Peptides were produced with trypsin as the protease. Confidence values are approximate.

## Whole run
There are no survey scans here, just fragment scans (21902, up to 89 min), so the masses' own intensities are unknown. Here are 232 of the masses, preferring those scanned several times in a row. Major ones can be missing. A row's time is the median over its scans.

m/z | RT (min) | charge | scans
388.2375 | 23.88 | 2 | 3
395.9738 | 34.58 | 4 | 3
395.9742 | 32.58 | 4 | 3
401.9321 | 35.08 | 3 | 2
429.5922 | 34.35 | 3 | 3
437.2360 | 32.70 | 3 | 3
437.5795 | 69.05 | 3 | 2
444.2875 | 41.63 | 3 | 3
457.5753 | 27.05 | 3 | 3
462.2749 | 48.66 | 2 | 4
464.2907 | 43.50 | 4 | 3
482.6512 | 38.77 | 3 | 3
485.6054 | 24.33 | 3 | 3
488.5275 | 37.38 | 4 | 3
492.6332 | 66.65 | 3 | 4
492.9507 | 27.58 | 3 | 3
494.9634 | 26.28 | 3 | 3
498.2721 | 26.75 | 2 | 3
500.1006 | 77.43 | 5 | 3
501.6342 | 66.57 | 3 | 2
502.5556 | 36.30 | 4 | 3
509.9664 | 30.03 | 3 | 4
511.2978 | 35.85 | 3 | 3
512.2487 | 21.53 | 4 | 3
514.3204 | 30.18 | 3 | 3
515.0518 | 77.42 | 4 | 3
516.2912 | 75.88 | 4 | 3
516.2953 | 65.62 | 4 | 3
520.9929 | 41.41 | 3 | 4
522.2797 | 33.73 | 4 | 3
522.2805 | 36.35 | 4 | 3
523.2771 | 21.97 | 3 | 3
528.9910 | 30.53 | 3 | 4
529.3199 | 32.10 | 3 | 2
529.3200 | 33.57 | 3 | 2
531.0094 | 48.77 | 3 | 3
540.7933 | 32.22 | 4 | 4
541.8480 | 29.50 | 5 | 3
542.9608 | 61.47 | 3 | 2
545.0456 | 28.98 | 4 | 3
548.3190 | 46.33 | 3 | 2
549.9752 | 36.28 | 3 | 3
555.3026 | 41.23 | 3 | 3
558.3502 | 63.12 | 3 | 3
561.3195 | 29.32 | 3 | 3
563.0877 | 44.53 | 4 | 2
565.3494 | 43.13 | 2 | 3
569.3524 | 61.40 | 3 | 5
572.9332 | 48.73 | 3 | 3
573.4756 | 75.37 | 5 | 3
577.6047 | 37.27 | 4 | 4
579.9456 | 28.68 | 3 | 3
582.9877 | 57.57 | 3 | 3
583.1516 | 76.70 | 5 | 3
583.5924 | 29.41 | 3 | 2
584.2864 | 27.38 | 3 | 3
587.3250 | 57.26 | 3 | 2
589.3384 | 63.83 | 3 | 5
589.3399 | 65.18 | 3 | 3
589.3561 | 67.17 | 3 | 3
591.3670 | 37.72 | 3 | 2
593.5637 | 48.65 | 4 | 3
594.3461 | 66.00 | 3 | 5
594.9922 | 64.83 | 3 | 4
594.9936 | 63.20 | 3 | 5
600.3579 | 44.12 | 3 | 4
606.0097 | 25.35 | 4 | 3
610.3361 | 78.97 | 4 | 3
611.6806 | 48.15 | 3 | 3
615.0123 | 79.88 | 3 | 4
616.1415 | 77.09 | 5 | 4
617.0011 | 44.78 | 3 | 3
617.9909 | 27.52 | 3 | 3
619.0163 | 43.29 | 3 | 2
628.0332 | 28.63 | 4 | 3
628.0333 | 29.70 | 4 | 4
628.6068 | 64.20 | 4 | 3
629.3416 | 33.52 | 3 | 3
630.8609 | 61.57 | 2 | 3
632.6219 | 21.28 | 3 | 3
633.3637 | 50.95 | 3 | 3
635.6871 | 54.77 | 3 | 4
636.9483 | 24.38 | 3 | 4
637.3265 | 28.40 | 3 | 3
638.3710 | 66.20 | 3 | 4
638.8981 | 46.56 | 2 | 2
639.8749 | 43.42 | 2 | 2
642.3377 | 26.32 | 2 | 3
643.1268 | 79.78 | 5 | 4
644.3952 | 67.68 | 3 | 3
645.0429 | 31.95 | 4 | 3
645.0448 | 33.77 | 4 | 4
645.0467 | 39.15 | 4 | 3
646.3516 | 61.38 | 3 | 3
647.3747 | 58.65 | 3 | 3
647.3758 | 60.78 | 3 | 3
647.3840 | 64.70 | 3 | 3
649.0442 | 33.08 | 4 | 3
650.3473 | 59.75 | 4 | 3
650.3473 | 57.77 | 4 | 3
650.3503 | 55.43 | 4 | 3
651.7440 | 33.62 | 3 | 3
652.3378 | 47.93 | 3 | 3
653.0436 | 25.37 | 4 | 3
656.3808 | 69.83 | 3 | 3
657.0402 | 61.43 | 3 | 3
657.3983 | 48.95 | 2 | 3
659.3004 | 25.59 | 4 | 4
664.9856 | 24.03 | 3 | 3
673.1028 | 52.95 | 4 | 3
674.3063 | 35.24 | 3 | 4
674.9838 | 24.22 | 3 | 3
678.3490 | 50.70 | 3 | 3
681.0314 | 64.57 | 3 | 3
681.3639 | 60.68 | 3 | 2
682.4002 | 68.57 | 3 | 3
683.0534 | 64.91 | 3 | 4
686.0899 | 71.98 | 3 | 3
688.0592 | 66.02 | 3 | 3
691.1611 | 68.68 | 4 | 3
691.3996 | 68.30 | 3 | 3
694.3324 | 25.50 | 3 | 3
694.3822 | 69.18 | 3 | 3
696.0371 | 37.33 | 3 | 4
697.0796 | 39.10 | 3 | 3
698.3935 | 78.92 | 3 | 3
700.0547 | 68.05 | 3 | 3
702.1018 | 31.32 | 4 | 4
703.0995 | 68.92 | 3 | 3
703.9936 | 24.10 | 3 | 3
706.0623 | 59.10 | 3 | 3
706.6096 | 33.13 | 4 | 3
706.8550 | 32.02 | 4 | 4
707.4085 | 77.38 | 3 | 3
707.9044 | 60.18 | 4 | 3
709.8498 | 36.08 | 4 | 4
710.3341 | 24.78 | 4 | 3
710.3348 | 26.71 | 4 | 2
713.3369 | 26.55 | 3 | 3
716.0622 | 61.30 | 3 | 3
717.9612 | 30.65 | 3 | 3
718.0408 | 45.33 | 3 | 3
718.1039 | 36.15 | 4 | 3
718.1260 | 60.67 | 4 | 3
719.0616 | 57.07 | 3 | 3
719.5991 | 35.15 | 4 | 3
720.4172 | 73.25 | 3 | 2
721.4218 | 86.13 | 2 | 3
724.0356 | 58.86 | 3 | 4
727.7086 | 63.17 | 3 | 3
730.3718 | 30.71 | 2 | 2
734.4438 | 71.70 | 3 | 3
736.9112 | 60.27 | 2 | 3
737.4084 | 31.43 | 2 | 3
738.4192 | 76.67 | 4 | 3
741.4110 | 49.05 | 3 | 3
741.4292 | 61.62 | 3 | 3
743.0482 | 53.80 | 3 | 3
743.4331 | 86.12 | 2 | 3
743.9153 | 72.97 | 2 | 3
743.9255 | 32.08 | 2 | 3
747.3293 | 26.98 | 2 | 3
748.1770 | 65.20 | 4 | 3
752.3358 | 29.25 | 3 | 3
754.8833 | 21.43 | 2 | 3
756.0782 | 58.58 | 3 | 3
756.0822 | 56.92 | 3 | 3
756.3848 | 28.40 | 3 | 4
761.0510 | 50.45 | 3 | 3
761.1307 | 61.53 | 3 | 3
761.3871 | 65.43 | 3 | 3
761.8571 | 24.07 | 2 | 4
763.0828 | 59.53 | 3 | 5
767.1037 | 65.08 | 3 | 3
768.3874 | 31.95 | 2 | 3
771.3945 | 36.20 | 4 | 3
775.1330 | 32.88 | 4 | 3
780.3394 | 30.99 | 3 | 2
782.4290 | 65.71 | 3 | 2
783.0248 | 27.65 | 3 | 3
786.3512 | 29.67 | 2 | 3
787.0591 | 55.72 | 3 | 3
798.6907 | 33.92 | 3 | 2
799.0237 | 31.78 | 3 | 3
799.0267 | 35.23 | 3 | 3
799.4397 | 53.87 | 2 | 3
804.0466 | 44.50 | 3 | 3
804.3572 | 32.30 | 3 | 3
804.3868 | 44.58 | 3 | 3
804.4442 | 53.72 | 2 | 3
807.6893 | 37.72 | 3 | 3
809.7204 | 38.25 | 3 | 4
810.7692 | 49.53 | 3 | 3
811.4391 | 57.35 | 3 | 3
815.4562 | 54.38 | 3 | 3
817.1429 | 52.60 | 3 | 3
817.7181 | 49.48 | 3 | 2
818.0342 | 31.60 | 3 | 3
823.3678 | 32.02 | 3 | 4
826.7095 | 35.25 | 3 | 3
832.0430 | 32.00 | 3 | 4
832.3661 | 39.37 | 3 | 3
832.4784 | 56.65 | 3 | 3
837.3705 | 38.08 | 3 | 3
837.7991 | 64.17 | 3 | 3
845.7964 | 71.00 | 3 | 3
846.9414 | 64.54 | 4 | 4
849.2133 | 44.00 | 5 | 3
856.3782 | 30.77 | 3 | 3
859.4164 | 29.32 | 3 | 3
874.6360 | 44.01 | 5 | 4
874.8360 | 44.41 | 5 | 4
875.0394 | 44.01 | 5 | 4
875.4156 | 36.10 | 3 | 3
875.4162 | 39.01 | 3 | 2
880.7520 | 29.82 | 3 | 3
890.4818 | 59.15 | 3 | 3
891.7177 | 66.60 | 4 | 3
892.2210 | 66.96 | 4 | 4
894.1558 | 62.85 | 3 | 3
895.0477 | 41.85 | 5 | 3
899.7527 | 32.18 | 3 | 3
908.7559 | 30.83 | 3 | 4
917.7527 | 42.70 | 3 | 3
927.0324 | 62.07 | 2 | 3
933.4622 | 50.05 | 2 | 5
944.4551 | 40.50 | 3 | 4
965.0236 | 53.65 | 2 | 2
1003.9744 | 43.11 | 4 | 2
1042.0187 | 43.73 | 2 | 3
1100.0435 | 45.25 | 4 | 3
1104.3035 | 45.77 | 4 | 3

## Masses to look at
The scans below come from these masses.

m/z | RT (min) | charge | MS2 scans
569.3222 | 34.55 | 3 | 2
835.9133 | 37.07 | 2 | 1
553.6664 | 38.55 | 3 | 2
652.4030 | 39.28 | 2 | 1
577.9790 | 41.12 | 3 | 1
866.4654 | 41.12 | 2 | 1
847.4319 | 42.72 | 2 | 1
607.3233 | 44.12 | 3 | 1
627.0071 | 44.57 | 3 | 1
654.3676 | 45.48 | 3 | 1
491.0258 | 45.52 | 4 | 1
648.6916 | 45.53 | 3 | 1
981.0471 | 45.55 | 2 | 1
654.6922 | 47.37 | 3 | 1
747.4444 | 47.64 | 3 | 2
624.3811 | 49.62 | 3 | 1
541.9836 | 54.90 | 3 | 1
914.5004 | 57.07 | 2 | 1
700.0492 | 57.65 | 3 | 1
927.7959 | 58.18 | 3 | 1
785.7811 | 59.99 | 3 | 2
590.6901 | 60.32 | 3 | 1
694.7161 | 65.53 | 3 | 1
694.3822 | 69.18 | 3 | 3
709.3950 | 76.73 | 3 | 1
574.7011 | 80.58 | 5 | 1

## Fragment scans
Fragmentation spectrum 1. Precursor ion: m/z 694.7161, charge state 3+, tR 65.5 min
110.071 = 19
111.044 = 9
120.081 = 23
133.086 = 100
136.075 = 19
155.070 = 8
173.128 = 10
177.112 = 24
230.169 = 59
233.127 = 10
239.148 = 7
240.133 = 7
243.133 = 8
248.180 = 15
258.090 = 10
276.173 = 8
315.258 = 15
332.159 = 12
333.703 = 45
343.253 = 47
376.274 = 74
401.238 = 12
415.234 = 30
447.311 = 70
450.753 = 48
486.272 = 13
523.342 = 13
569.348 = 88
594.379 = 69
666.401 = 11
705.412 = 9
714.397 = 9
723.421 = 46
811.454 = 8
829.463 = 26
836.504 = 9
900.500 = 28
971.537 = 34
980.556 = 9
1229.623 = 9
Rank 1: (+229.16)-IPEPYAAMGSLEFAK(+229.16)
Posterior probability: 99%
Annotated peaks:
* 120.081 = F immonium
* 136.075 = Y immonium
* 230.169 = cleaved tag
* 243.133 = int LE
* 315.258 = a1+
* 332.159 = int PYA
* 343.253 = b1+
* 376.274 = y1+
* 447.311 = y2+
* 569.348 = b3+
* 594.379 = y3+
* 666.401 = b4+
* 705.412 = y4-H2O+
* 723.421 = y4+
* 811.454 = b5-H2O+
* 829.463 = b5+
* 836.504 = y5+
* 900.500 = b6+
* 971.537 = b7+
* 980.556 = y7+

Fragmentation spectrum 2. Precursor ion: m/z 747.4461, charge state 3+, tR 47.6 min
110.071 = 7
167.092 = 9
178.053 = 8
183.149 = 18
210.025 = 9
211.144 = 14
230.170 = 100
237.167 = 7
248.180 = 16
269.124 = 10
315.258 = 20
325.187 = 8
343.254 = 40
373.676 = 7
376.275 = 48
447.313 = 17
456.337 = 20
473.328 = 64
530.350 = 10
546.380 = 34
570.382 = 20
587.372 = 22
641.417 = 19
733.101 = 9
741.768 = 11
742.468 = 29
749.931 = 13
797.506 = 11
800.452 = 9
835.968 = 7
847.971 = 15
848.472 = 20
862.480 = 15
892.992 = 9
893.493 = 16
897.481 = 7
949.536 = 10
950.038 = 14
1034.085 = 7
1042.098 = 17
Rank 1: (+229.16)-LLNATPNGVIRNSDVAK(+229.16)
Posterior probability: 99%
Annotated peaks:
* 230.170 = cleaved tag
* 269.124 = int PNG
* 315.258 = a1+
* 343.254 = b1+
* 376.275 = y1+
* 447.313 = y2+
* 456.337 = b2+
* 546.380 = y3+
* 570.382 = b3+
* 641.417 = b4+
* 741.768 = p-NH3+++
* 742.468 = b5+
* 749.931 = y12++
* 800.452 = y13++
* 835.968 = y14++
* 847.971 = b14++
* 848.472 = b14++ iso1
* 862.480 = y6+
* 892.992 = y15++
* 893.493 = y15++ iso1
* 949.536 = y16++
* 950.038 = y16++ iso1

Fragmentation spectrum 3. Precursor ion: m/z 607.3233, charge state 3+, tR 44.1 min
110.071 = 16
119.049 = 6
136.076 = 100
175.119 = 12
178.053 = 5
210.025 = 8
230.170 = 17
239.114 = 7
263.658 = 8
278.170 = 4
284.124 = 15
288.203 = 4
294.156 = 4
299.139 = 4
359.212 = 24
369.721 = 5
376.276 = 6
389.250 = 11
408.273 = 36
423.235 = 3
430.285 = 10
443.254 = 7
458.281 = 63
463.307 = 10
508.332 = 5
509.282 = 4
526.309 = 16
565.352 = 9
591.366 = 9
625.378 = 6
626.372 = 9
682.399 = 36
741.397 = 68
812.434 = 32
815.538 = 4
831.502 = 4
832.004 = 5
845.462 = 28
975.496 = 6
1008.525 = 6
Rank 1: (+229.16)-EVPADAYYGVHTLR
Posterior probability: 99%
Annotated peaks:
* 110.071 = H immonium
* 136.076 = Y immonium
* 175.119 = y1+
* 230.170 = cleaved tag
* 239.114 = int HT
* 263.658 = y4++
* 284.124 = int PAD
* 288.203 = y2+
* 294.156 = int GVH
* 359.212 = b1+
* 389.250 = y3+
* 423.235 = y7++
* 430.285 = a2+
* 458.281 = b2+
* 509.282 = y4-NH3+
* 526.309 = y4+
* 625.378 = y5+
* 626.372 = b4+
* 682.399 = y6+
* 741.397 = b5+
* 812.434 = b6+
* 845.462 = y7+
* 975.496 = b7+
* 1008.525 = y8+

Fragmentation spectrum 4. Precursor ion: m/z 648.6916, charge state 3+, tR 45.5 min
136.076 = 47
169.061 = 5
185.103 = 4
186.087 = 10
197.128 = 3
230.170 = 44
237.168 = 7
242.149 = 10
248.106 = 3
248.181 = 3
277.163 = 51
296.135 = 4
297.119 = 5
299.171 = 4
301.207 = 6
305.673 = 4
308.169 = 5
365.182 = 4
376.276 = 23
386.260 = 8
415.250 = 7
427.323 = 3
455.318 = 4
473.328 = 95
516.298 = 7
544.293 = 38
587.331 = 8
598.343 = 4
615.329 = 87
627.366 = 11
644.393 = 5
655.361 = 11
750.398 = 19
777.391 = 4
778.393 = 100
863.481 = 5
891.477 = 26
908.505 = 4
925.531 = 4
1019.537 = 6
Rank 1: (+229.16)-ANEAYLQGQ(-17.03)LGNPK(+229.16)
Posterior probability: 55%
Lower-ranked matches: (+229.16)-ANEAYLQGQLGN(-17.03)PK(+229.16), 10%; another sequence or form, 35%
Annotated peaks, taking the likeliest candidate:
* 136.076 = Y immonium
* 169.061 = int GQ(-17.03)
* 186.087 = int QG
* 230.170 = cleaved tag
* 237.168 = y2++
* 242.149 = int LQ
* 297.119 = int QGQ(-17.03)
* 299.171 = int LQG
* 301.207 = b1+
* 376.276 = y1+
* 415.250 = b2+
* 455.318 = y2-H2O+
* 473.328 = y2+
* 516.298 = a3+
* 544.293 = b3+
* 587.331 = a4+
* 615.329 = b4+
* 627.366 = y4-NH3+
* 644.393 = y4+
* 750.398 = a5+
* 778.393 = b5+
* 863.481 = a6+
* 891.477 = b6+
* 908.505 = y7-NH3+
* 925.531 = y7+
* 1019.537 = b7+

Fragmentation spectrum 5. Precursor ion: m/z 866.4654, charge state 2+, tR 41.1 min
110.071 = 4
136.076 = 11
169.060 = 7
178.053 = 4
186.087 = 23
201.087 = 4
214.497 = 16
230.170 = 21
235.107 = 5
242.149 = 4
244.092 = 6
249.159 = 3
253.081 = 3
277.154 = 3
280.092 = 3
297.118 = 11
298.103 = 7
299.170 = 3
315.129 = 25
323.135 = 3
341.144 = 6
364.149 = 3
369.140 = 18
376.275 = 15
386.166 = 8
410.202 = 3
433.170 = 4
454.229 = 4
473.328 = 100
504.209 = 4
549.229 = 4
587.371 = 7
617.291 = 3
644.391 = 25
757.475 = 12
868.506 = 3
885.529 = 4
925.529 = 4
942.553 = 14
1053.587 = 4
Rank 1: ANEAYLQGQLGNPK(+229.16)
Posterior probability: 99%
Annotated peaks:
* 136.076 = Y immonium
* 169.060 = b2-NH3+
* 186.087 = b2+
* 201.087 = int EA
* 230.170 = cleaved tag
* 235.107 = int AY
* 242.149 = int LQ
* 244.092 = int NE
* 249.159 = int YL-CO
* 277.154 = int YL
* 297.118 = b3-H2O+
* 298.103 = b3-NH3+
* 299.170 = int LQG
* 315.129 = b3+
* 364.149 = int EAY
* 369.140 = b4-NH3+
* 376.275 = y1+
* 386.166 = b4+
* 473.328 = y2+
* 549.229 = b5+
* 587.371 = y3+
* 644.391 = y4+
* 757.475 = y5+
* 868.506 = y6-NH3+
* 885.529 = y6+
* 925.529 = y7-NH3+
* 942.553 = y7+
* 1053.587 = y8-NH3+

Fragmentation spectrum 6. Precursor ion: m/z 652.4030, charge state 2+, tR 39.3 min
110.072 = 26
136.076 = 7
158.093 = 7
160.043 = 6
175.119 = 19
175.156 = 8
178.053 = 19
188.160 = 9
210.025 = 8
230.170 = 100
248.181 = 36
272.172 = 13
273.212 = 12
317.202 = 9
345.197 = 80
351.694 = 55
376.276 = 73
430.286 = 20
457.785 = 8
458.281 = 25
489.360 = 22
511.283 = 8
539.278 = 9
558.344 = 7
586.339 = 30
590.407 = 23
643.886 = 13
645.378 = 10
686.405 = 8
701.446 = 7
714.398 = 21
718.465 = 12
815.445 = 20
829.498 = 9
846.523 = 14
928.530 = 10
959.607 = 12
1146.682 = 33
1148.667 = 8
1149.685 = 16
Rank 1: (+229.16)-DIQQTIK(+229.16)
Posterior probability: 99%
Annotated peaks:
* 230.170 = cleaved tag
* 317.202 = a1+
* 345.197 = b1+
* 376.276 = y1+
* 430.286 = a2+
* 458.281 = b2+
* 489.360 = y2+
* 558.344 = a3+
* 586.339 = b3+
* 590.407 = y3+
* 643.886 = p-NH3++
* 686.405 = a4+
* 701.446 = y4-NH3+
* 714.398 = b4+
* 718.465 = y4+
* 815.445 = b5+
* 829.498 = y5-NH3+
* 846.523 = y5+
* 928.530 = b6+
* 959.607 = y6+

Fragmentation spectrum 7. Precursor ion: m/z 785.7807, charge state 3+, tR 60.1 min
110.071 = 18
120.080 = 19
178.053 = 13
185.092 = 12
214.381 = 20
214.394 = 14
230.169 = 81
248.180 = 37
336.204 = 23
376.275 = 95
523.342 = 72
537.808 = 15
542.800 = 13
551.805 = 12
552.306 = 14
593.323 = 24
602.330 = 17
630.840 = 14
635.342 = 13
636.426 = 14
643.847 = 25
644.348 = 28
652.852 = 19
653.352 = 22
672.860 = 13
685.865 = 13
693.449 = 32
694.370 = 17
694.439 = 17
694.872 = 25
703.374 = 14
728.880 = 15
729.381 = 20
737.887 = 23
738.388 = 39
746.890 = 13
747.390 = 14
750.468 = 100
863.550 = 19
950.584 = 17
Rank 1: (+229.16)-GIRDATSATTTTSLGGLFK(+229.16)
Posterior probability: 99%
Annotated peaks:
* 120.080 = F immonium
* 230.169 = cleaved tag
* 336.204 = b4++
* 376.275 = y1+
* 523.342 = y2+
* 542.800 = b9-H2O++
* 551.805 = b9++
* 552.306 = b9++ iso1
* 593.323 = b10-H2O++
* 602.330 = b10++
* 636.426 = y3+
* 643.847 = b11-H2O++
* 644.348 = b11-H2O++ iso1
* 652.852 = b11++
* 653.352 = b11++ iso1
* 693.449 = y4+
* 694.370 = b12-H2O++
* 694.872 = b12-H2O++ iso1
* 703.374 = b12++
* 737.887 = b13-H2O++
* 738.388 = b13-H2O++ iso1
* 746.890 = b13++
* 747.390 = b13++ iso1
* 750.468 = y5+
* 863.550 = y6+
* 950.584 = y7+

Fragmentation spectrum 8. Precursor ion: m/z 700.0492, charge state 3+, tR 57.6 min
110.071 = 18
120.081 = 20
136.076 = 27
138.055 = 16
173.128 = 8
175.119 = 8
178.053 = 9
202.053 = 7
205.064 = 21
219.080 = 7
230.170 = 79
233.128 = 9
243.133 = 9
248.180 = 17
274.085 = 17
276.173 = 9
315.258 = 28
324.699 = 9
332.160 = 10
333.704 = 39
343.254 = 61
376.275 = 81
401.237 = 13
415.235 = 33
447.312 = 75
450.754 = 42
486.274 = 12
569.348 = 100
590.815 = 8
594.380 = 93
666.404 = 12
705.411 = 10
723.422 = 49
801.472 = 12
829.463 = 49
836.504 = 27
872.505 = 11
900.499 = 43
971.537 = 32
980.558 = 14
Relative to scan 1, the neutral mass is about 16.00 Da heavier. Recurring here: that scan's b6+, b7+, y1+, y2+, y3+, y4+, y5+ and y7+.
Rank 1: (+229.16)-IPEPYAAM(+15.99)GSLEFAK(+229.16)
Posterior probability: 99%
Annotated peaks:
* 120.081 = F immonium
* 136.076 = Y immonium
* 205.064 = int M(+15.99)G
* 219.080 = int AM(+15.99)
* 230.170 = cleaved tag
* 243.133 = int LE
* 315.258 = a1+
* 332.160 = int PYA
* 343.254 = b1+
* 376.275 = y1+
* 447.312 = y2+
* 569.348 = b3+
* 590.815 = y9-H2O++
* 594.380 = y3+
* 666.404 = b4+
* 705.411 = y4-H2O+
* 723.422 = y4+
* 801.472 = a5+
* 829.463 = b5+
* 836.504 = y5+
* 872.505 = a6+
* 900.499 = b6+
* 971.537 = b7+
* 980.558 = y7+

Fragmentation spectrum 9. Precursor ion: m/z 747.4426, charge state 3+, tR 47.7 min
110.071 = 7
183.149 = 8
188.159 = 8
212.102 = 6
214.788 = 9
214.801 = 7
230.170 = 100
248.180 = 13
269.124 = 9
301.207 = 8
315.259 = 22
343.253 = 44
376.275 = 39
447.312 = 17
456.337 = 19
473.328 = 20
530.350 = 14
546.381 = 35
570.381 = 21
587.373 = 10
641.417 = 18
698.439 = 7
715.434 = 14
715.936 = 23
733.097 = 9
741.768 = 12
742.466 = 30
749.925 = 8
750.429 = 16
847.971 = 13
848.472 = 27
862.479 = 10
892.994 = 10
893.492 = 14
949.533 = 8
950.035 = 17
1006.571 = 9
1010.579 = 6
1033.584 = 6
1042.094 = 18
Same precursor as scan 2 and at about the same time. Shared peaks include that scan's b14++, y1+, y2+, y3+, y6+, y12++, y15++ and y16++.
Rank 1: (+229.16)-LLNATPNGVIRNSDVAK(+229.16)
Posterior probability: 99%
Annotated peaks:
* 212.102 = int PN
* 230.170 = cleaved tag
* 269.124 = int PNG
* 315.259 = a1+
* 343.253 = b1+
* 376.275 = y1+
* 447.312 = y2+
* 456.337 = b2+
* 546.381 = y3+
* 570.381 = b3+
* 641.417 = b4+
* 741.768 = p-NH3+++
* 742.466 = b5+
* 749.925 = y12++
* 847.971 = b14++
* 862.479 = y6+
* 892.994 = y15++
* 893.492 = y15++ iso1
* 949.533 = y16++
* 950.035 = y16++ iso1
* 1010.579 = b8+

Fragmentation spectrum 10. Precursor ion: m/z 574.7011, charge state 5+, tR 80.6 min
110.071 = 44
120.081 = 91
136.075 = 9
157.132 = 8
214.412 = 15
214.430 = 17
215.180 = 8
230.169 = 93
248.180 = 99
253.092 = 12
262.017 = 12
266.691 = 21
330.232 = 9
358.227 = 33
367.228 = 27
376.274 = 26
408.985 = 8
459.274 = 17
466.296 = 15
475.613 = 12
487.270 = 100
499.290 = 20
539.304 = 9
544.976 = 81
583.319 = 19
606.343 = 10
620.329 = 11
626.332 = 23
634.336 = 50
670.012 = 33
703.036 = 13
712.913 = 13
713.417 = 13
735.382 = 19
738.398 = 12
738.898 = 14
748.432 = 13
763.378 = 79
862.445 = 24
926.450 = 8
Rank 1: no reliable match

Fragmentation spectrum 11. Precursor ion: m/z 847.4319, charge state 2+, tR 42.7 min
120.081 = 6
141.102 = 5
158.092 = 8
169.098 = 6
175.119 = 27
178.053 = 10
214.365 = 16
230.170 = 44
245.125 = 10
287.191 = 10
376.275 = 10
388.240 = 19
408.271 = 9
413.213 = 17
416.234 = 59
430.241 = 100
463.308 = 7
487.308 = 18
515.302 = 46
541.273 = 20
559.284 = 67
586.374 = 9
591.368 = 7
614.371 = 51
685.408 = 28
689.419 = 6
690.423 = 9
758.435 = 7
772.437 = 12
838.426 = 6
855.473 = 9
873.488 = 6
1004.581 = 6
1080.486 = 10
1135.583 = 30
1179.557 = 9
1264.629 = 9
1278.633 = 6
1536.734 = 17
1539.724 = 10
Rank 1: (+229.16)-GEVVASTFDEPASR
Posterior probability: 99%
Annotated peaks:
* 120.081 = F immonium
* 141.102 = int PA-CO
* 158.092 = y1-NH3+
* 169.098 = int PA
* 175.119 = y1+
* 230.170 = cleaved tag
* 245.125 = y2-NH3+
* 287.191 = b1+
* 388.240 = a2+
* 413.213 = y4-NH3+
* 416.234 = b2+
* 430.241 = y4+
* 487.308 = a3+
* 515.302 = b3+
* 541.273 = y5-H2O+
* 559.284 = y5+
* 586.374 = a4+
* 614.371 = b4+
* 685.408 = b5+
* 772.437 = b6+
* 838.426 = p-H2O++
* 855.473 = b7-H2O+
* 873.488 = b7+
* 1080.486 = y10+
* 1135.583 = b9+
* 1179.557 = y11+
* 1264.629 = b10+
* 1278.633 = y12+

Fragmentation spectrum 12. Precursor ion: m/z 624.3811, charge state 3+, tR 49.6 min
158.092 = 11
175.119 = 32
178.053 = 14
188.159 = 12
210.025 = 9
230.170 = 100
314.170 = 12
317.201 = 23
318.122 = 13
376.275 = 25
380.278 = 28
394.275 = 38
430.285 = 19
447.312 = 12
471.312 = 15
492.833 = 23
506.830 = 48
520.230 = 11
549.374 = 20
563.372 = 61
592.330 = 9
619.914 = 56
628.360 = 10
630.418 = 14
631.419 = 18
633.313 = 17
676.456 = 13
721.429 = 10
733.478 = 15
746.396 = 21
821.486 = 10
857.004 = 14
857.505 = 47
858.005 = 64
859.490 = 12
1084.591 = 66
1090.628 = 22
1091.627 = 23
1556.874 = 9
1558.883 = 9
Rank 1: (+229.16)-SLK(+229.16)PGAILINAC(+57.02)R
Posterior probability: 99%
Annotated peaks:
* 158.092 = y1-NH3+
* 175.119 = y1+
* 230.170 = cleaved tag
* 317.201 = b1+
* 318.122 = y2-NH3+
* 394.275 = b3++
* 430.285 = b2+
* 471.312 = b5++
* 506.830 = b6++
* 520.230 = y4+
* 563.372 = b7++
* 619.914 = b8++
* 633.313 = y5+
* 676.456 = b9++
* 721.429 = y11++
* 733.478 = b10++
* 746.396 = y6+
* 1084.591 = y10+

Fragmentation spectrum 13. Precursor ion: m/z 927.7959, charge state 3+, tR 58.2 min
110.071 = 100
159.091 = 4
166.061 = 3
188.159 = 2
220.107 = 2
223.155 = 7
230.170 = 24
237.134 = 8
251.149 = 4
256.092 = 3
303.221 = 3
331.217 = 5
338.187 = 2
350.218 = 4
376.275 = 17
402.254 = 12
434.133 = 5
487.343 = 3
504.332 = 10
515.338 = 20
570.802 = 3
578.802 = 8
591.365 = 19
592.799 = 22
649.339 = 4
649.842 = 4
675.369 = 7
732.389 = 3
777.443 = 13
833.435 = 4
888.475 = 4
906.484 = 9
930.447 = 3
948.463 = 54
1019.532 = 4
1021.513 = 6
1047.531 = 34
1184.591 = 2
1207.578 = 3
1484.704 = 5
Rank 1: (+229.16)-TAIC(+57.02)GTDVHIYNWDEWSQK(+229.16)
Posterior probability: 99%
Annotated peaks:
* 110.071 = H immonium
* 159.091 = W immonium
* 223.155 = int HI-CO
* 230.170 = cleaved tag
* 237.134 = int VH
* 251.149 = int HI
* 303.221 = a1+
* 331.217 = b1+
* 350.218 = int VHI
* 376.275 = y1+
* 402.254 = b2+
* 434.133 = int C(+57.02)GTD
* 487.343 = a3+
* 504.332 = y2+
* 515.338 = b3+
* 591.365 = y3+
* 592.799 = b9++
* 649.339 = b10++
* 649.842 = b10++ iso1
* 675.369 = b4+
* 732.389 = b5+
* 777.443 = y4+
* 833.435 = b6+
* 888.475 = y5-H2O+
* 906.484 = y5+
* 930.447 = b7-H2O+
* 948.463 = b7+
* 1019.532 = a8+
* 1021.513 = y6+
* 1047.531 = b8+
* 1184.591 = b9+
* 1484.704 = y9+

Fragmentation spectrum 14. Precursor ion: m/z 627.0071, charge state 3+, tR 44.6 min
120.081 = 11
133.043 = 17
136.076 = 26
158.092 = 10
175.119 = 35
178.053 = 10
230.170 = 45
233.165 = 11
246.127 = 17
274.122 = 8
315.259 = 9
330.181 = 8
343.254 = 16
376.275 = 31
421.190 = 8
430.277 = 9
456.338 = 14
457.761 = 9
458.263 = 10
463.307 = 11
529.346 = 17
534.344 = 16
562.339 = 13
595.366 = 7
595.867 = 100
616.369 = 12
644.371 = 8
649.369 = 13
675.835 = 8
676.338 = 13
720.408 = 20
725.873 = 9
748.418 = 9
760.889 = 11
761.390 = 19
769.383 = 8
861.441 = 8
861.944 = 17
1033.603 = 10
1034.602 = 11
Rank 1: (+229.16)-LIC(+57.02)YGENRDVAIAR
Posterior probability: 99%
Annotated peaks:
* 133.043 = C(cam) immonium
* 136.076 = Y immonium
* 158.092 = y1-NH3+
* 175.119 = y1+
* 230.170 = cleaved tag
* 315.259 = a1+
* 343.254 = b1+
* 430.277 = y4+
* 456.338 = b2+
* 457.761 = y8++
* 458.263 = y8++ iso1
* 529.346 = y5+
* 616.369 = b3+
* 644.371 = y6+
* 675.835 = b9++
* 760.889 = b11++
* 761.390 = b11++ iso1

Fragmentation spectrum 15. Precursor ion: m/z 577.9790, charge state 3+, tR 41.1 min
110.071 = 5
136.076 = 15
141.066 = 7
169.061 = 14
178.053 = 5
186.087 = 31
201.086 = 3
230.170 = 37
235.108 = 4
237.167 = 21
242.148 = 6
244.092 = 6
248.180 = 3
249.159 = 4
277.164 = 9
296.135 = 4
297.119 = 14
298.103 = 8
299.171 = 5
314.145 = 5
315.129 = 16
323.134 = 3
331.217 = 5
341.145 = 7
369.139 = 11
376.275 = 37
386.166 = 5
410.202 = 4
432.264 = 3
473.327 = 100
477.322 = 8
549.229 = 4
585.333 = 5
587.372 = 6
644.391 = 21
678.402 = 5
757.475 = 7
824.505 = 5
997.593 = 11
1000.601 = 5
The same neutral mass as scan 5, in a different charge state and at about the same time. Shared peaks include scan 5's b3+, b4+, b5+, y1+, y2+, y3+, y4+ and y5+.
Rank 1: ANEAYLQGQLGNPK(+229.16)
Posterior probability: 99%
Annotated peaks:
* 136.076 = Y immonium
* 169.061 = b2-NH3+
* 186.087 = b2+
* 201.086 = int EA
* 230.170 = cleaved tag
* 235.108 = int AY
* 237.167 = y2++
* 242.148 = int LQ
* 244.092 = int NE
* 297.119 = b3-H2O+
* 298.103 = b3-NH3+
* 299.171 = int LQG
* 314.145 = int QGQ
* 315.129 = b3+
* 369.139 = b4-NH3+
* 376.275 = y1+
* 386.166 = b4+
* 473.327 = y2+
* 549.229 = b5+
* 587.372 = y3+
* 644.391 = y4+
* 757.475 = y5+

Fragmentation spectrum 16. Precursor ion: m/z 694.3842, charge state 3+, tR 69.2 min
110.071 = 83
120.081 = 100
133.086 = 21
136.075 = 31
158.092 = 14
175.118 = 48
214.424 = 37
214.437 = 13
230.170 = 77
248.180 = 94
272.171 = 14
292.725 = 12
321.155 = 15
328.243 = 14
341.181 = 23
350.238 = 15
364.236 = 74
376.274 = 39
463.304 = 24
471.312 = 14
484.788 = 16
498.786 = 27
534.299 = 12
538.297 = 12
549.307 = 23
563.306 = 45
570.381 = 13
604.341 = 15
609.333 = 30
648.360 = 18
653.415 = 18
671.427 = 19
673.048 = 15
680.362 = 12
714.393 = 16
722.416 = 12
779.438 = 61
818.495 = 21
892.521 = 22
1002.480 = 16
Rank 1: (+229.16)-RLIDM(+15.99)GEEIGLATVYR
Posterior probability: 90%
Annotated peaks:
* 136.075 = Y immonium
* 158.092 = y1-NH3+
* 175.118 = y1+
* 230.170 = cleaved tag
* 321.155 = y2-NH3+
* 364.236 = b4++
* 538.297 = y4+
* 609.333 = y5+
* 673.048 = p-CH4SO+++
* 680.362 = b10++
* 722.416 = y6+
* 779.438 = y7+
* 892.521 = y8+

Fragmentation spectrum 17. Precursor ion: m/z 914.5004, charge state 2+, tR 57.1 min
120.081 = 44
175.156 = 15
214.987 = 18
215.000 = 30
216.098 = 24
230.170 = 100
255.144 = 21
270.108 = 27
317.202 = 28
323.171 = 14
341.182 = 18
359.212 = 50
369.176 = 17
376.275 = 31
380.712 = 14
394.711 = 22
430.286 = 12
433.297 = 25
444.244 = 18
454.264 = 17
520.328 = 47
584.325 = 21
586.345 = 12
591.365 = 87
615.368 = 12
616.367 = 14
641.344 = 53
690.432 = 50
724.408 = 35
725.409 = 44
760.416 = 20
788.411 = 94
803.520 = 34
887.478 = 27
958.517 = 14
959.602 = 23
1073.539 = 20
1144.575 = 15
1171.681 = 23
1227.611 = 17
Rank 1: (+229.16)-SLGQFNLDGINPAPR
Posterior probability: 90%
Annotated peaks:
* 120.081 = F immonium
* 230.170 = cleaved tag
* 255.144 = y2-NH3+
* 317.202 = b1+
* 430.286 = b2+
* 615.368 = b4+
* 724.408 = y7+
* 1144.575 = b9-NH3+

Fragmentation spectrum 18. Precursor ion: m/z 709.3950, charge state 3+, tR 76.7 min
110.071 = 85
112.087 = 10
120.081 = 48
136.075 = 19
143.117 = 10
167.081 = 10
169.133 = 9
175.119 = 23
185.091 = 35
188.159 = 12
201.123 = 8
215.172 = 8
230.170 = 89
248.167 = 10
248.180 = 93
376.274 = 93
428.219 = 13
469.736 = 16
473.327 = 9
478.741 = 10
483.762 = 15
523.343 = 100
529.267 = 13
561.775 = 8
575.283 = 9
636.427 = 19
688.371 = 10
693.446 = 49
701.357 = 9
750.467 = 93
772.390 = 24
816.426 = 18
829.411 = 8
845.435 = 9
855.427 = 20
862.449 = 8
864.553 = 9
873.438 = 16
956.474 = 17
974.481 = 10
Against scan 7, the neutral mass is about 229.16 Da lighter. Shared peaks include scan 7's y1+, y2+, y3+, y4+ and y5+.
Rank 1: GIRDATSATTTTSLGGLFK(+229.16)
Posterior probability: 99%
Annotated peaks:
* 112.087 = R-NH3 immonium
* 120.081 = F immonium
* 143.117 = a2+
* 201.123 = int SL
* 230.170 = cleaved tag
* 376.274 = y1+
* 428.219 = b9-H2O++
* 478.741 = b10-H2O++
* 523.343 = y2+
* 529.267 = b11-H2O++
* 636.427 = y3+
* 693.446 = y4+
* 701.357 = b7+
* 750.467 = y5+
* 772.390 = b8+
* 855.427 = b9-H2O+
* 873.438 = b9+
* 956.474 = b10-H2O+
* 974.481 = b10+

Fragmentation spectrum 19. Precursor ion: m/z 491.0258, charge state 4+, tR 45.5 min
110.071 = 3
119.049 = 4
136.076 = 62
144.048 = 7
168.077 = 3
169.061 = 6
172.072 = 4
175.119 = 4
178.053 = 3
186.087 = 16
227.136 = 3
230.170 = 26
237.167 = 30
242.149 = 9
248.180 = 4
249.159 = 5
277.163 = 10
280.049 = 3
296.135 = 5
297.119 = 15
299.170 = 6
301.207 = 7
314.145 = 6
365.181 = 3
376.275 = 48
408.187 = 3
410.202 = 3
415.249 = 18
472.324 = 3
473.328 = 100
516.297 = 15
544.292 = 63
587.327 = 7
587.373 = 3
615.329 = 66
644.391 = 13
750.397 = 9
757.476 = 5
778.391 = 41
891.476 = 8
Relative to scan 5, the neutral mass is about 229.16 Da heavier. Shared peaks include scan 5's y1+, y2+, y3+, y4+ and y5+. Shifted by that mass: scan 5's b2+ to 415.249, b3+ to 544.292, b4+ to 615.329, b5+ to 778.391.
Rank 1: (+229.16)-ANEAYLQGQLGNPK(+229.16)
Posterior probability: 99%
Annotated peaks:
* 136.076 = Y immonium
* 172.072 = int GN
* 186.087 = int QG
* 230.170 = cleaved tag
* 237.167 = y2++
* 242.149 = int LQ
* 299.170 = int LQG
* 301.207 = b1+
* 314.145 = int QGQ
* 376.275 = y1+
* 415.249 = b2+
* 473.328 = y2+
* 516.297 = a3+
* 544.292 = b3+
* 587.373 = y3+
* 615.329 = b4+
* 644.391 = y4+
* 750.397 = a5+
* 757.476 = y5+
* 778.391 = b5+
* 891.476 = b6+

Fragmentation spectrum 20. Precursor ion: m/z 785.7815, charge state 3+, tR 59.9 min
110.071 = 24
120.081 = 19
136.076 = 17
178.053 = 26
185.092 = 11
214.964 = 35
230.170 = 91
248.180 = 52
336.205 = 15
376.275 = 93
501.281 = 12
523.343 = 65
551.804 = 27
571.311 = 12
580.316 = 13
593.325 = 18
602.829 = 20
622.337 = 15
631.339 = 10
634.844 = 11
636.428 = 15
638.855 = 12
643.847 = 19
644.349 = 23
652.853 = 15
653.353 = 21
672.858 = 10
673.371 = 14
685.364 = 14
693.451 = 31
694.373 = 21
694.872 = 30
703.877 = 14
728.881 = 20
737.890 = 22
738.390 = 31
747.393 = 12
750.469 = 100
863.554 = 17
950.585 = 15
The same precursor as scan 7 and at about the same time. Shared peaks include scan 7's b11++, y1+, y2+, y3+, y4+, y5+, y6+ and y7+.
Rank 1: (+229.16)-GIRDATSATTTTSLGGLFK(+229.16)
Posterior probability: 99%
Annotated peaks:
* 120.081 = F immonium
* 230.170 = cleaved tag
* 336.205 = b4++
* 376.275 = y1+
* 501.281 = b8++
* 523.343 = y2+
* 551.804 = b9++
* 593.325 = b10-H2O++
* 636.428 = y3+
* 643.847 = b11-H2O++
* 644.349 = b11-H2O++ iso1
* 652.853 = b11++
* 653.353 = b11++ iso1
* 693.451 = y4+
* 694.373 = b12-H2O++
* 694.872 = b12-H2O++ iso1
* 737.890 = b13-H2O++
* 738.390 = b13-H2O++ iso1
* 750.469 = y5+
* 863.554 = y6+
* 950.585 = y7+

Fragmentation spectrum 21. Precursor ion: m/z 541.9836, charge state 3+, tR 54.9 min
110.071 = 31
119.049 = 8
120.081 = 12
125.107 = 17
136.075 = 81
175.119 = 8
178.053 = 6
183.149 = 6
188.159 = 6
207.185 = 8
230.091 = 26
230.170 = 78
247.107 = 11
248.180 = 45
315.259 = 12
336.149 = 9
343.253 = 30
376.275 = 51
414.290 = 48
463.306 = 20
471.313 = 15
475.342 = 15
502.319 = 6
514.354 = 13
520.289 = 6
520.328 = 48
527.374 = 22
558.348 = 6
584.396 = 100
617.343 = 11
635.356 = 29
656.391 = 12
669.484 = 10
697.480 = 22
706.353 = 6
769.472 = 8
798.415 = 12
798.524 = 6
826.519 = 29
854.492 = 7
Rank 1: (+229.16)-IALGIEYDGSK(+229.16)
Posterior probability: 99%
Annotated peaks:
* 136.075 = Y immonium
* 230.170 = cleaved tag
* 315.259 = a1+
* 343.253 = b1+
* 376.275 = y1+
* 414.290 = b2+
* 463.306 = y2+
* 502.319 = y3-H2O+
* 520.328 = y3+
* 527.374 = b3+
* 584.396 = b4+
* 617.343 = y4-H2O+
* 635.356 = y4+
* 669.484 = a5+
* 697.480 = b5+
* 798.415 = y5+
* 798.524 = a6+
* 826.519 = b6+

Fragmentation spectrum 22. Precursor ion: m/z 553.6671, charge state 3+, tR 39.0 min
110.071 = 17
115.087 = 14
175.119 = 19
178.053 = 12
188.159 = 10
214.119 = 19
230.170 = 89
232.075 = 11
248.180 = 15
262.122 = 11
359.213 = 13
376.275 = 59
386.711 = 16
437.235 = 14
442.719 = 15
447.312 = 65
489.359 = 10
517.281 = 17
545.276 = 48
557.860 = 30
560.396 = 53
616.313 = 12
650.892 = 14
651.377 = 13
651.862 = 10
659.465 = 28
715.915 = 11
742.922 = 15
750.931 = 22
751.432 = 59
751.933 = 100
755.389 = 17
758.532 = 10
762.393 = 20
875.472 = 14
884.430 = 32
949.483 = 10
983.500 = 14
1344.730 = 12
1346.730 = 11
Rank 1: (+229.16)-EGEAREVVLAK(+229.16)
Posterior probability: 99%
Annotated peaks:
* 230.170 = cleaved tag
* 359.213 = b1+
* 376.275 = y1+
* 386.711 = b5++
* 442.719 = b6-NH3++
* 447.312 = y2+
* 517.281 = a3+
* 545.276 = b3+
* 557.860 = y8++
* 560.396 = y3+
* 616.313 = b4+
* 650.892 = y10++
* 659.465 = y4+
* 755.389 = b5-NH3+
* 758.532 = y5+
* 884.430 = b6-NH3+
* 983.500 = b7-NH3+

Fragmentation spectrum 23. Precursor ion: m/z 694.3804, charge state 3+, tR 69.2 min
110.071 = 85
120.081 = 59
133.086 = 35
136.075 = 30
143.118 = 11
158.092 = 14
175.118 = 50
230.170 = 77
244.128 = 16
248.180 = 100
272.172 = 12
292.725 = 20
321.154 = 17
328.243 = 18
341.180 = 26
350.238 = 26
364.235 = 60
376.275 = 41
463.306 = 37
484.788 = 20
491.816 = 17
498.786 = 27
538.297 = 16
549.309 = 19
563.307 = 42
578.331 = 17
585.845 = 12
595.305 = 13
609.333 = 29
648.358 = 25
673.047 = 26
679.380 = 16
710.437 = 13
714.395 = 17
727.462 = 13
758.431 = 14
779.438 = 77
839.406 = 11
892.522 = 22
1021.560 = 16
Same precursor as scan 16 and at about the same time. Shared peaks include that scan's b4++, y1+, y4+, y5+, y7+ and y8+.
Rank 1: (+229.16)-RLIDM(+15.99)GEEIGLATVYR
Posterior probability: 90%
Annotated peaks:
* 136.075 = Y immonium
* 158.092 = y1-NH3+
* 175.118 = y1+
* 230.170 = cleaved tag
* 321.154 = y2-NH3+
* 364.235 = b4++
* 538.297 = y4+
* 595.305 = b8++
* 609.333 = y5+
* 673.047 = p-CH4SO+++
* 710.437 = b4-NH3+
* 727.462 = b4+
* 779.438 = y7+
* 892.522 = y8+
* 1021.560 = y9+

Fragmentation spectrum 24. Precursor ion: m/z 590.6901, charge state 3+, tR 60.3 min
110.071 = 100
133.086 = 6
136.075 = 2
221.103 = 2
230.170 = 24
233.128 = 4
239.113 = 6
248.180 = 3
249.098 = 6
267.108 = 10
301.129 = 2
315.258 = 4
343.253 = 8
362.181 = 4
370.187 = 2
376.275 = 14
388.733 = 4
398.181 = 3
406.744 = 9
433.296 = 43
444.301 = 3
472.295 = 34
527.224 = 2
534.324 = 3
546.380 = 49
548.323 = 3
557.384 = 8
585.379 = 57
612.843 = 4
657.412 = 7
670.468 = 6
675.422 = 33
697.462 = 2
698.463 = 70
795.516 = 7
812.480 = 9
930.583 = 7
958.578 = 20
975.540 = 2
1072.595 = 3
Rank 1: (+229.16)-IELLPYHELGK(+229.16)
Posterior probability: 99%
Annotated peaks:
* 110.071 = H immonium
* 136.075 = Y immonium
* 230.170 = cleaved tag
* 239.113 = int HE-CO
* 249.098 = int HE-H2O
* 267.108 = int HE
* 301.129 = int YH
* 315.258 = a1+
* 343.253 = b1+
* 376.275 = y1+
* 398.181 = int PYH
* 406.744 = y5++
* 433.296 = y2+
* 444.301 = a2+
* 472.295 = b2+
* 527.224 = int PYHE
* 546.380 = y3+
* 548.323 = b7++
* 557.384 = a3+
* 585.379 = b3+
* 612.843 = b8++
* 657.412 = y4-H2O+
* 670.468 = a4+
* 675.422 = y4+
* 698.463 = b4+
* 795.516 = b5+
* 812.480 = y5+
* 930.583 = a6+
* 958.578 = b6+
* 975.540 = y6+
* 1072.595 = y7+

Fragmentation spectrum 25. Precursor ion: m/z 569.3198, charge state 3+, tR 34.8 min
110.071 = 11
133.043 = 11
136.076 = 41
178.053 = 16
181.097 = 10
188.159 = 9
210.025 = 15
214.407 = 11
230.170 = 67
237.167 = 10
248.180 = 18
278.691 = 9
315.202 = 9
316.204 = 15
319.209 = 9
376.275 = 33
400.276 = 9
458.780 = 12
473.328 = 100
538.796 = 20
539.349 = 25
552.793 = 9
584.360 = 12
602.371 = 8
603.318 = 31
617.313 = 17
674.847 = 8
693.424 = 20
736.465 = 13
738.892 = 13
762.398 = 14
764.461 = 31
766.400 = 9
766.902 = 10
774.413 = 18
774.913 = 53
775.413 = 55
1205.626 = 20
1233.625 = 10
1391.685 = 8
Rank 1: (+229.16)-GIRPGAYC(+57.02)EPK(+229.16)
Posterior probability: 99%
Annotated peaks:
* 133.043 = C(cam) immonium
* 136.076 = Y immonium
* 230.170 = cleaved tag
* 237.167 = y2++
* 278.691 = b3++
* 376.275 = y1+
* 400.276 = b2+
* 473.328 = y2+
* 539.349 = b3-NH3+
* 552.793 = b8++
* 584.360 = y3-H2O+
* 602.371 = y3+
* 617.313 = b9++
* 693.424 = b5-NH3+
* 762.398 = y4+
* 764.461 = b6-NH3+
* 1205.626 = a9+
* 1233.625 = b9+

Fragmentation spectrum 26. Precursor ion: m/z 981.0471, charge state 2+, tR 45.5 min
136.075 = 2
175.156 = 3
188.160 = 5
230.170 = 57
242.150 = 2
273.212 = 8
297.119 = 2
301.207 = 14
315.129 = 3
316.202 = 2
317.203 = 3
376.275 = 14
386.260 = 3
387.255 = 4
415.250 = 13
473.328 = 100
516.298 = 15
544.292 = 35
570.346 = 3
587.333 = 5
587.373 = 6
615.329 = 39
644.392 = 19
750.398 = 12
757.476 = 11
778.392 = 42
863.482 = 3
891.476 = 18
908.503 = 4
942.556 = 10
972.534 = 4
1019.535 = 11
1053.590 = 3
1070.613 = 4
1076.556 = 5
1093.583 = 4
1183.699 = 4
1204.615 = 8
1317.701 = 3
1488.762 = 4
Same neutral mass as scan 19, in a different charge state and at about the same time. The peaks in common include that scan's b4+, b5+, b6+, y1+, y2+, y3+, y4+ and y5+.
Rank 1: (+229.16)-ANEAYLQGQLGNPK(+229.16)
Posterior probability: 99%
Annotated peaks:
* 136.075 = Y immonium
* 230.170 = cleaved tag
* 242.150 = int LQ
* 273.212 = a1+
* 297.119 = int NEA-H2O
* 301.207 = b1+
* 315.129 = int NEA
* 376.275 = y1+
* 387.255 = a2+
* 415.250 = b2+
* 473.328 = y2+
* 516.298 = a3+
* 544.292 = b3+
* 570.346 = y3-NH3+
* 587.333 = a4+
* 587.373 = y3+
* 615.329 = b4+
* 644.392 = y4+
* 750.398 = a5+
* 757.476 = y5+
* 778.392 = b5+
* 863.482 = a6+
* 891.476 = b6+
* 942.556 = y7+
* 972.534 = p-NH3++
* 1019.535 = b7+
* 1053.590 = y8-NH3+
* 1070.613 = y8+
* 1076.556 = b8+
* 1183.699 = y9+
* 1204.615 = b9+
* 1317.701 = b10+
* 1488.762 = b12+

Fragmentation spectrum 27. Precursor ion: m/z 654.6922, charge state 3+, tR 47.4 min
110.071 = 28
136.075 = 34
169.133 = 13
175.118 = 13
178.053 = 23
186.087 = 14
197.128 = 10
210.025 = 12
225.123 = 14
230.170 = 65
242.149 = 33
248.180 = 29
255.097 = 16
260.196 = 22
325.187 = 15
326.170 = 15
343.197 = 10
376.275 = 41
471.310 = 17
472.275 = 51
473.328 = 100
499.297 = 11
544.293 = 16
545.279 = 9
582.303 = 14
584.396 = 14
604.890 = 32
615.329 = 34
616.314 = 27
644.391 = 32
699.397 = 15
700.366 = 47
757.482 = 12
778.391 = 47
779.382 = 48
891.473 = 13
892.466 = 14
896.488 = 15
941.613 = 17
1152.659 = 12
Compared with scan 26, the neutral mass is about 0.98 Da heavier. Shared peaks include that scan's y1+, y2+, y4+ and y5+. Moved by the same mass: scan 26's b3+ to 545.279, b4+ to 616.314, b5+ to 779.382, b6+ to 892.466.
Rank 1: (+229.16)-AN(+0.98)EAYLQGQLGNPK(+229.16)
Posterior probability: 80%
Lower-ranked matches: (+229.16)-ANEAYLQGQ(+0.98)LGNPK(+229.16), 5%; (+229.16)-ANEAYLQ(+0.98)GQLGNPK(+229.16), 5%
Annotated peaks, taking the likeliest candidate:
* 136.075 = Y immonium
* 230.170 = cleaved tag
* 376.275 = y1+
* 473.328 = y2+
* 545.279 = b3+
* 616.314 = b4+
* 644.391 = y4+
* 757.482 = y5+
* 779.382 = b5+
* 892.466 = b6+

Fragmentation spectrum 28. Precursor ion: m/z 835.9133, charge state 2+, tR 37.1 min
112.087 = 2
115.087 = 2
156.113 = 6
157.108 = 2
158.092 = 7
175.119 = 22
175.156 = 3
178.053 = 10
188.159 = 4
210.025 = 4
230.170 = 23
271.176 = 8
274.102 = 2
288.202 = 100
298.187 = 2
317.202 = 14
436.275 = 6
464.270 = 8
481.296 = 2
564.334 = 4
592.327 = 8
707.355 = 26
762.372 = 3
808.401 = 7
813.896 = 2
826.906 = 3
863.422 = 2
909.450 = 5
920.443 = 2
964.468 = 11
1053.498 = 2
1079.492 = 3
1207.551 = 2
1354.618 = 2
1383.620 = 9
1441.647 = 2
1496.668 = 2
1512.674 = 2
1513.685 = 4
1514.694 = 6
Rank 1: (+229.16)-SFQDTTGSGTGDLR
Posterior probability: 99%
Annotated peaks:
* 112.087 = R-NH3 immonium
* 157.108 = y1-H2O+
* 158.092 = y1-NH3+
* 175.119 = y1+
* 230.170 = cleaved tag
* 271.176 = y2-NH3+
* 274.102 = int TGD
* 288.202 = y2+
* 317.202 = b1+
* 436.275 = a2+
* 464.270 = b2+
* 564.334 = a3+
* 592.327 = b3+
* 707.355 = b4+
* 762.372 = y8+
* 808.401 = b5+
* 826.906 = p-H2O++
* 863.422 = y9+
* 909.450 = b6+
* 964.468 = y10+
* 1053.498 = b8+
* 1079.492 = y11+
* 1207.551 = y12+
* 1354.618 = y13+
* 1383.620 = b12+

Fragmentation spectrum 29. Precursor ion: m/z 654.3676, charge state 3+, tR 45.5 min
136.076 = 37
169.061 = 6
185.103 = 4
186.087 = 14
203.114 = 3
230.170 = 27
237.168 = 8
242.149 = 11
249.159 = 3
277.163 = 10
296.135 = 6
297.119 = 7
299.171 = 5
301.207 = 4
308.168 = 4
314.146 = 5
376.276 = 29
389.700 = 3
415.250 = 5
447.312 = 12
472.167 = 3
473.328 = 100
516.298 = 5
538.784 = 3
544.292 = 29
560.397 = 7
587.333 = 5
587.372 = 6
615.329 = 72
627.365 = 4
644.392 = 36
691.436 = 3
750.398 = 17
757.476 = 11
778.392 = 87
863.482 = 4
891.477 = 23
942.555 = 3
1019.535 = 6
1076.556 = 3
Same neutral mass as scan 26, at another charge and at about the same time. Recurring here: that scan's b7+, b8+, y1+, y2+, y3+, y4+, y5+ and y7+.
Rank 1: (+229.16)-ANEAYLQGQLGNPK(+229.16)
Posterior probability: 99%
Annotated peaks:
* 136.076 = Y immonium
* 186.087 = int QG
* 230.170 = cleaved tag
* 237.168 = y2++
* 242.149 = int LQ
* 299.171 = int LQG
* 301.207 = b1+
* 314.146 = int QGQ
* 376.276 = y1+
* 415.250 = b2+
* 473.328 = y2+
* 516.298 = a3+
* 544.292 = b3+
* 587.333 = a4+
* 587.372 = y3+
* 615.329 = b4+
* 627.365 = y4-NH3+
* 644.392 = y4+
* 750.398 = a5+
* 757.476 = y5+
* 778.392 = b5+
* 863.482 = a6+
* 891.477 = b6+
* 942.555 = y7+
* 1019.535 = b7+
* 1076.556 = b8+

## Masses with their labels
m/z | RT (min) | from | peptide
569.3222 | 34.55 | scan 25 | (+229.16)-GIRPGAYC(+57.02)EPK(+229.16)
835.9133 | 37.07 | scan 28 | (+229.16)-SFQDTTGSGTGDLR
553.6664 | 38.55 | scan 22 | (+229.16)-EGEAREVVLAK(+229.16)
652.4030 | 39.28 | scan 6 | (+229.16)-DIQQTIK(+229.16)
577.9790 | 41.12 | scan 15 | ANEAYLQGQLGNPK(+229.16)
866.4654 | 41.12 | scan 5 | ANEAYLQGQLGNPK(+229.16)
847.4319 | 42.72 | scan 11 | (+229.16)-GEVVASTFDEPASR
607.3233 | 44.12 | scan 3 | (+229.16)-EVPADAYYGVHTLR
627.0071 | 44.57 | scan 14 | (+229.16)-LIC(+57.02)YGENRDVAIAR
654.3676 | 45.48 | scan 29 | (+229.16)-ANEAYLQGQLGNPK(+229.16)
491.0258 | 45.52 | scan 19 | (+229.16)-ANEAYLQGQLGNPK(+229.16)
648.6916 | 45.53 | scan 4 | (+229.16)-ANEAYLQGQ(-17.03)LGNPK(+229.16) (uncertain)
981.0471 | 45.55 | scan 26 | (+229.16)-ANEAYLQGQLGNPK(+229.16)
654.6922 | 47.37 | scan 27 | (+229.16)-AN(+0.98)EAYLQGQLGNPK(+229.16) (site uncertain)
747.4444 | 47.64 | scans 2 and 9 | (+229.16)-LLNATPNGVIRNSDVAK(+229.16)
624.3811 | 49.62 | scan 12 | (+229.16)-SLK(+229.16)PGAILINAC(+57.02)R
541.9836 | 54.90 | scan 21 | (+229.16)-IALGIEYDGSK(+229.16)
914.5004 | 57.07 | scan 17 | (+229.16)-SLGQFNLDGINPAPR
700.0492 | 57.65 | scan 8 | (+229.16)-IPEPYAAM(+15.99)GSLEFAK(+229.16)
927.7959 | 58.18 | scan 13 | (+229.16)-TAIC(+57.02)GTDVHIYNWDEWSQK(+229.16)
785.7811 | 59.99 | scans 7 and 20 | (+229.16)-GIRDATSATTTTSLGGLFK(+229.16)
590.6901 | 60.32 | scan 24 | (+229.16)-IELLPYHELGK(+229.16)
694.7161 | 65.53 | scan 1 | (+229.16)-IPEPYAAMGSLEFAK(+229.16)
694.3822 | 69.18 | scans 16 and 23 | (+229.16)-RLIDM(+15.99)GEEIGLATVYR
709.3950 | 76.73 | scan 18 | GIRDATSATTTTSLGGLFK(+229.16)
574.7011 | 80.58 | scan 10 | no label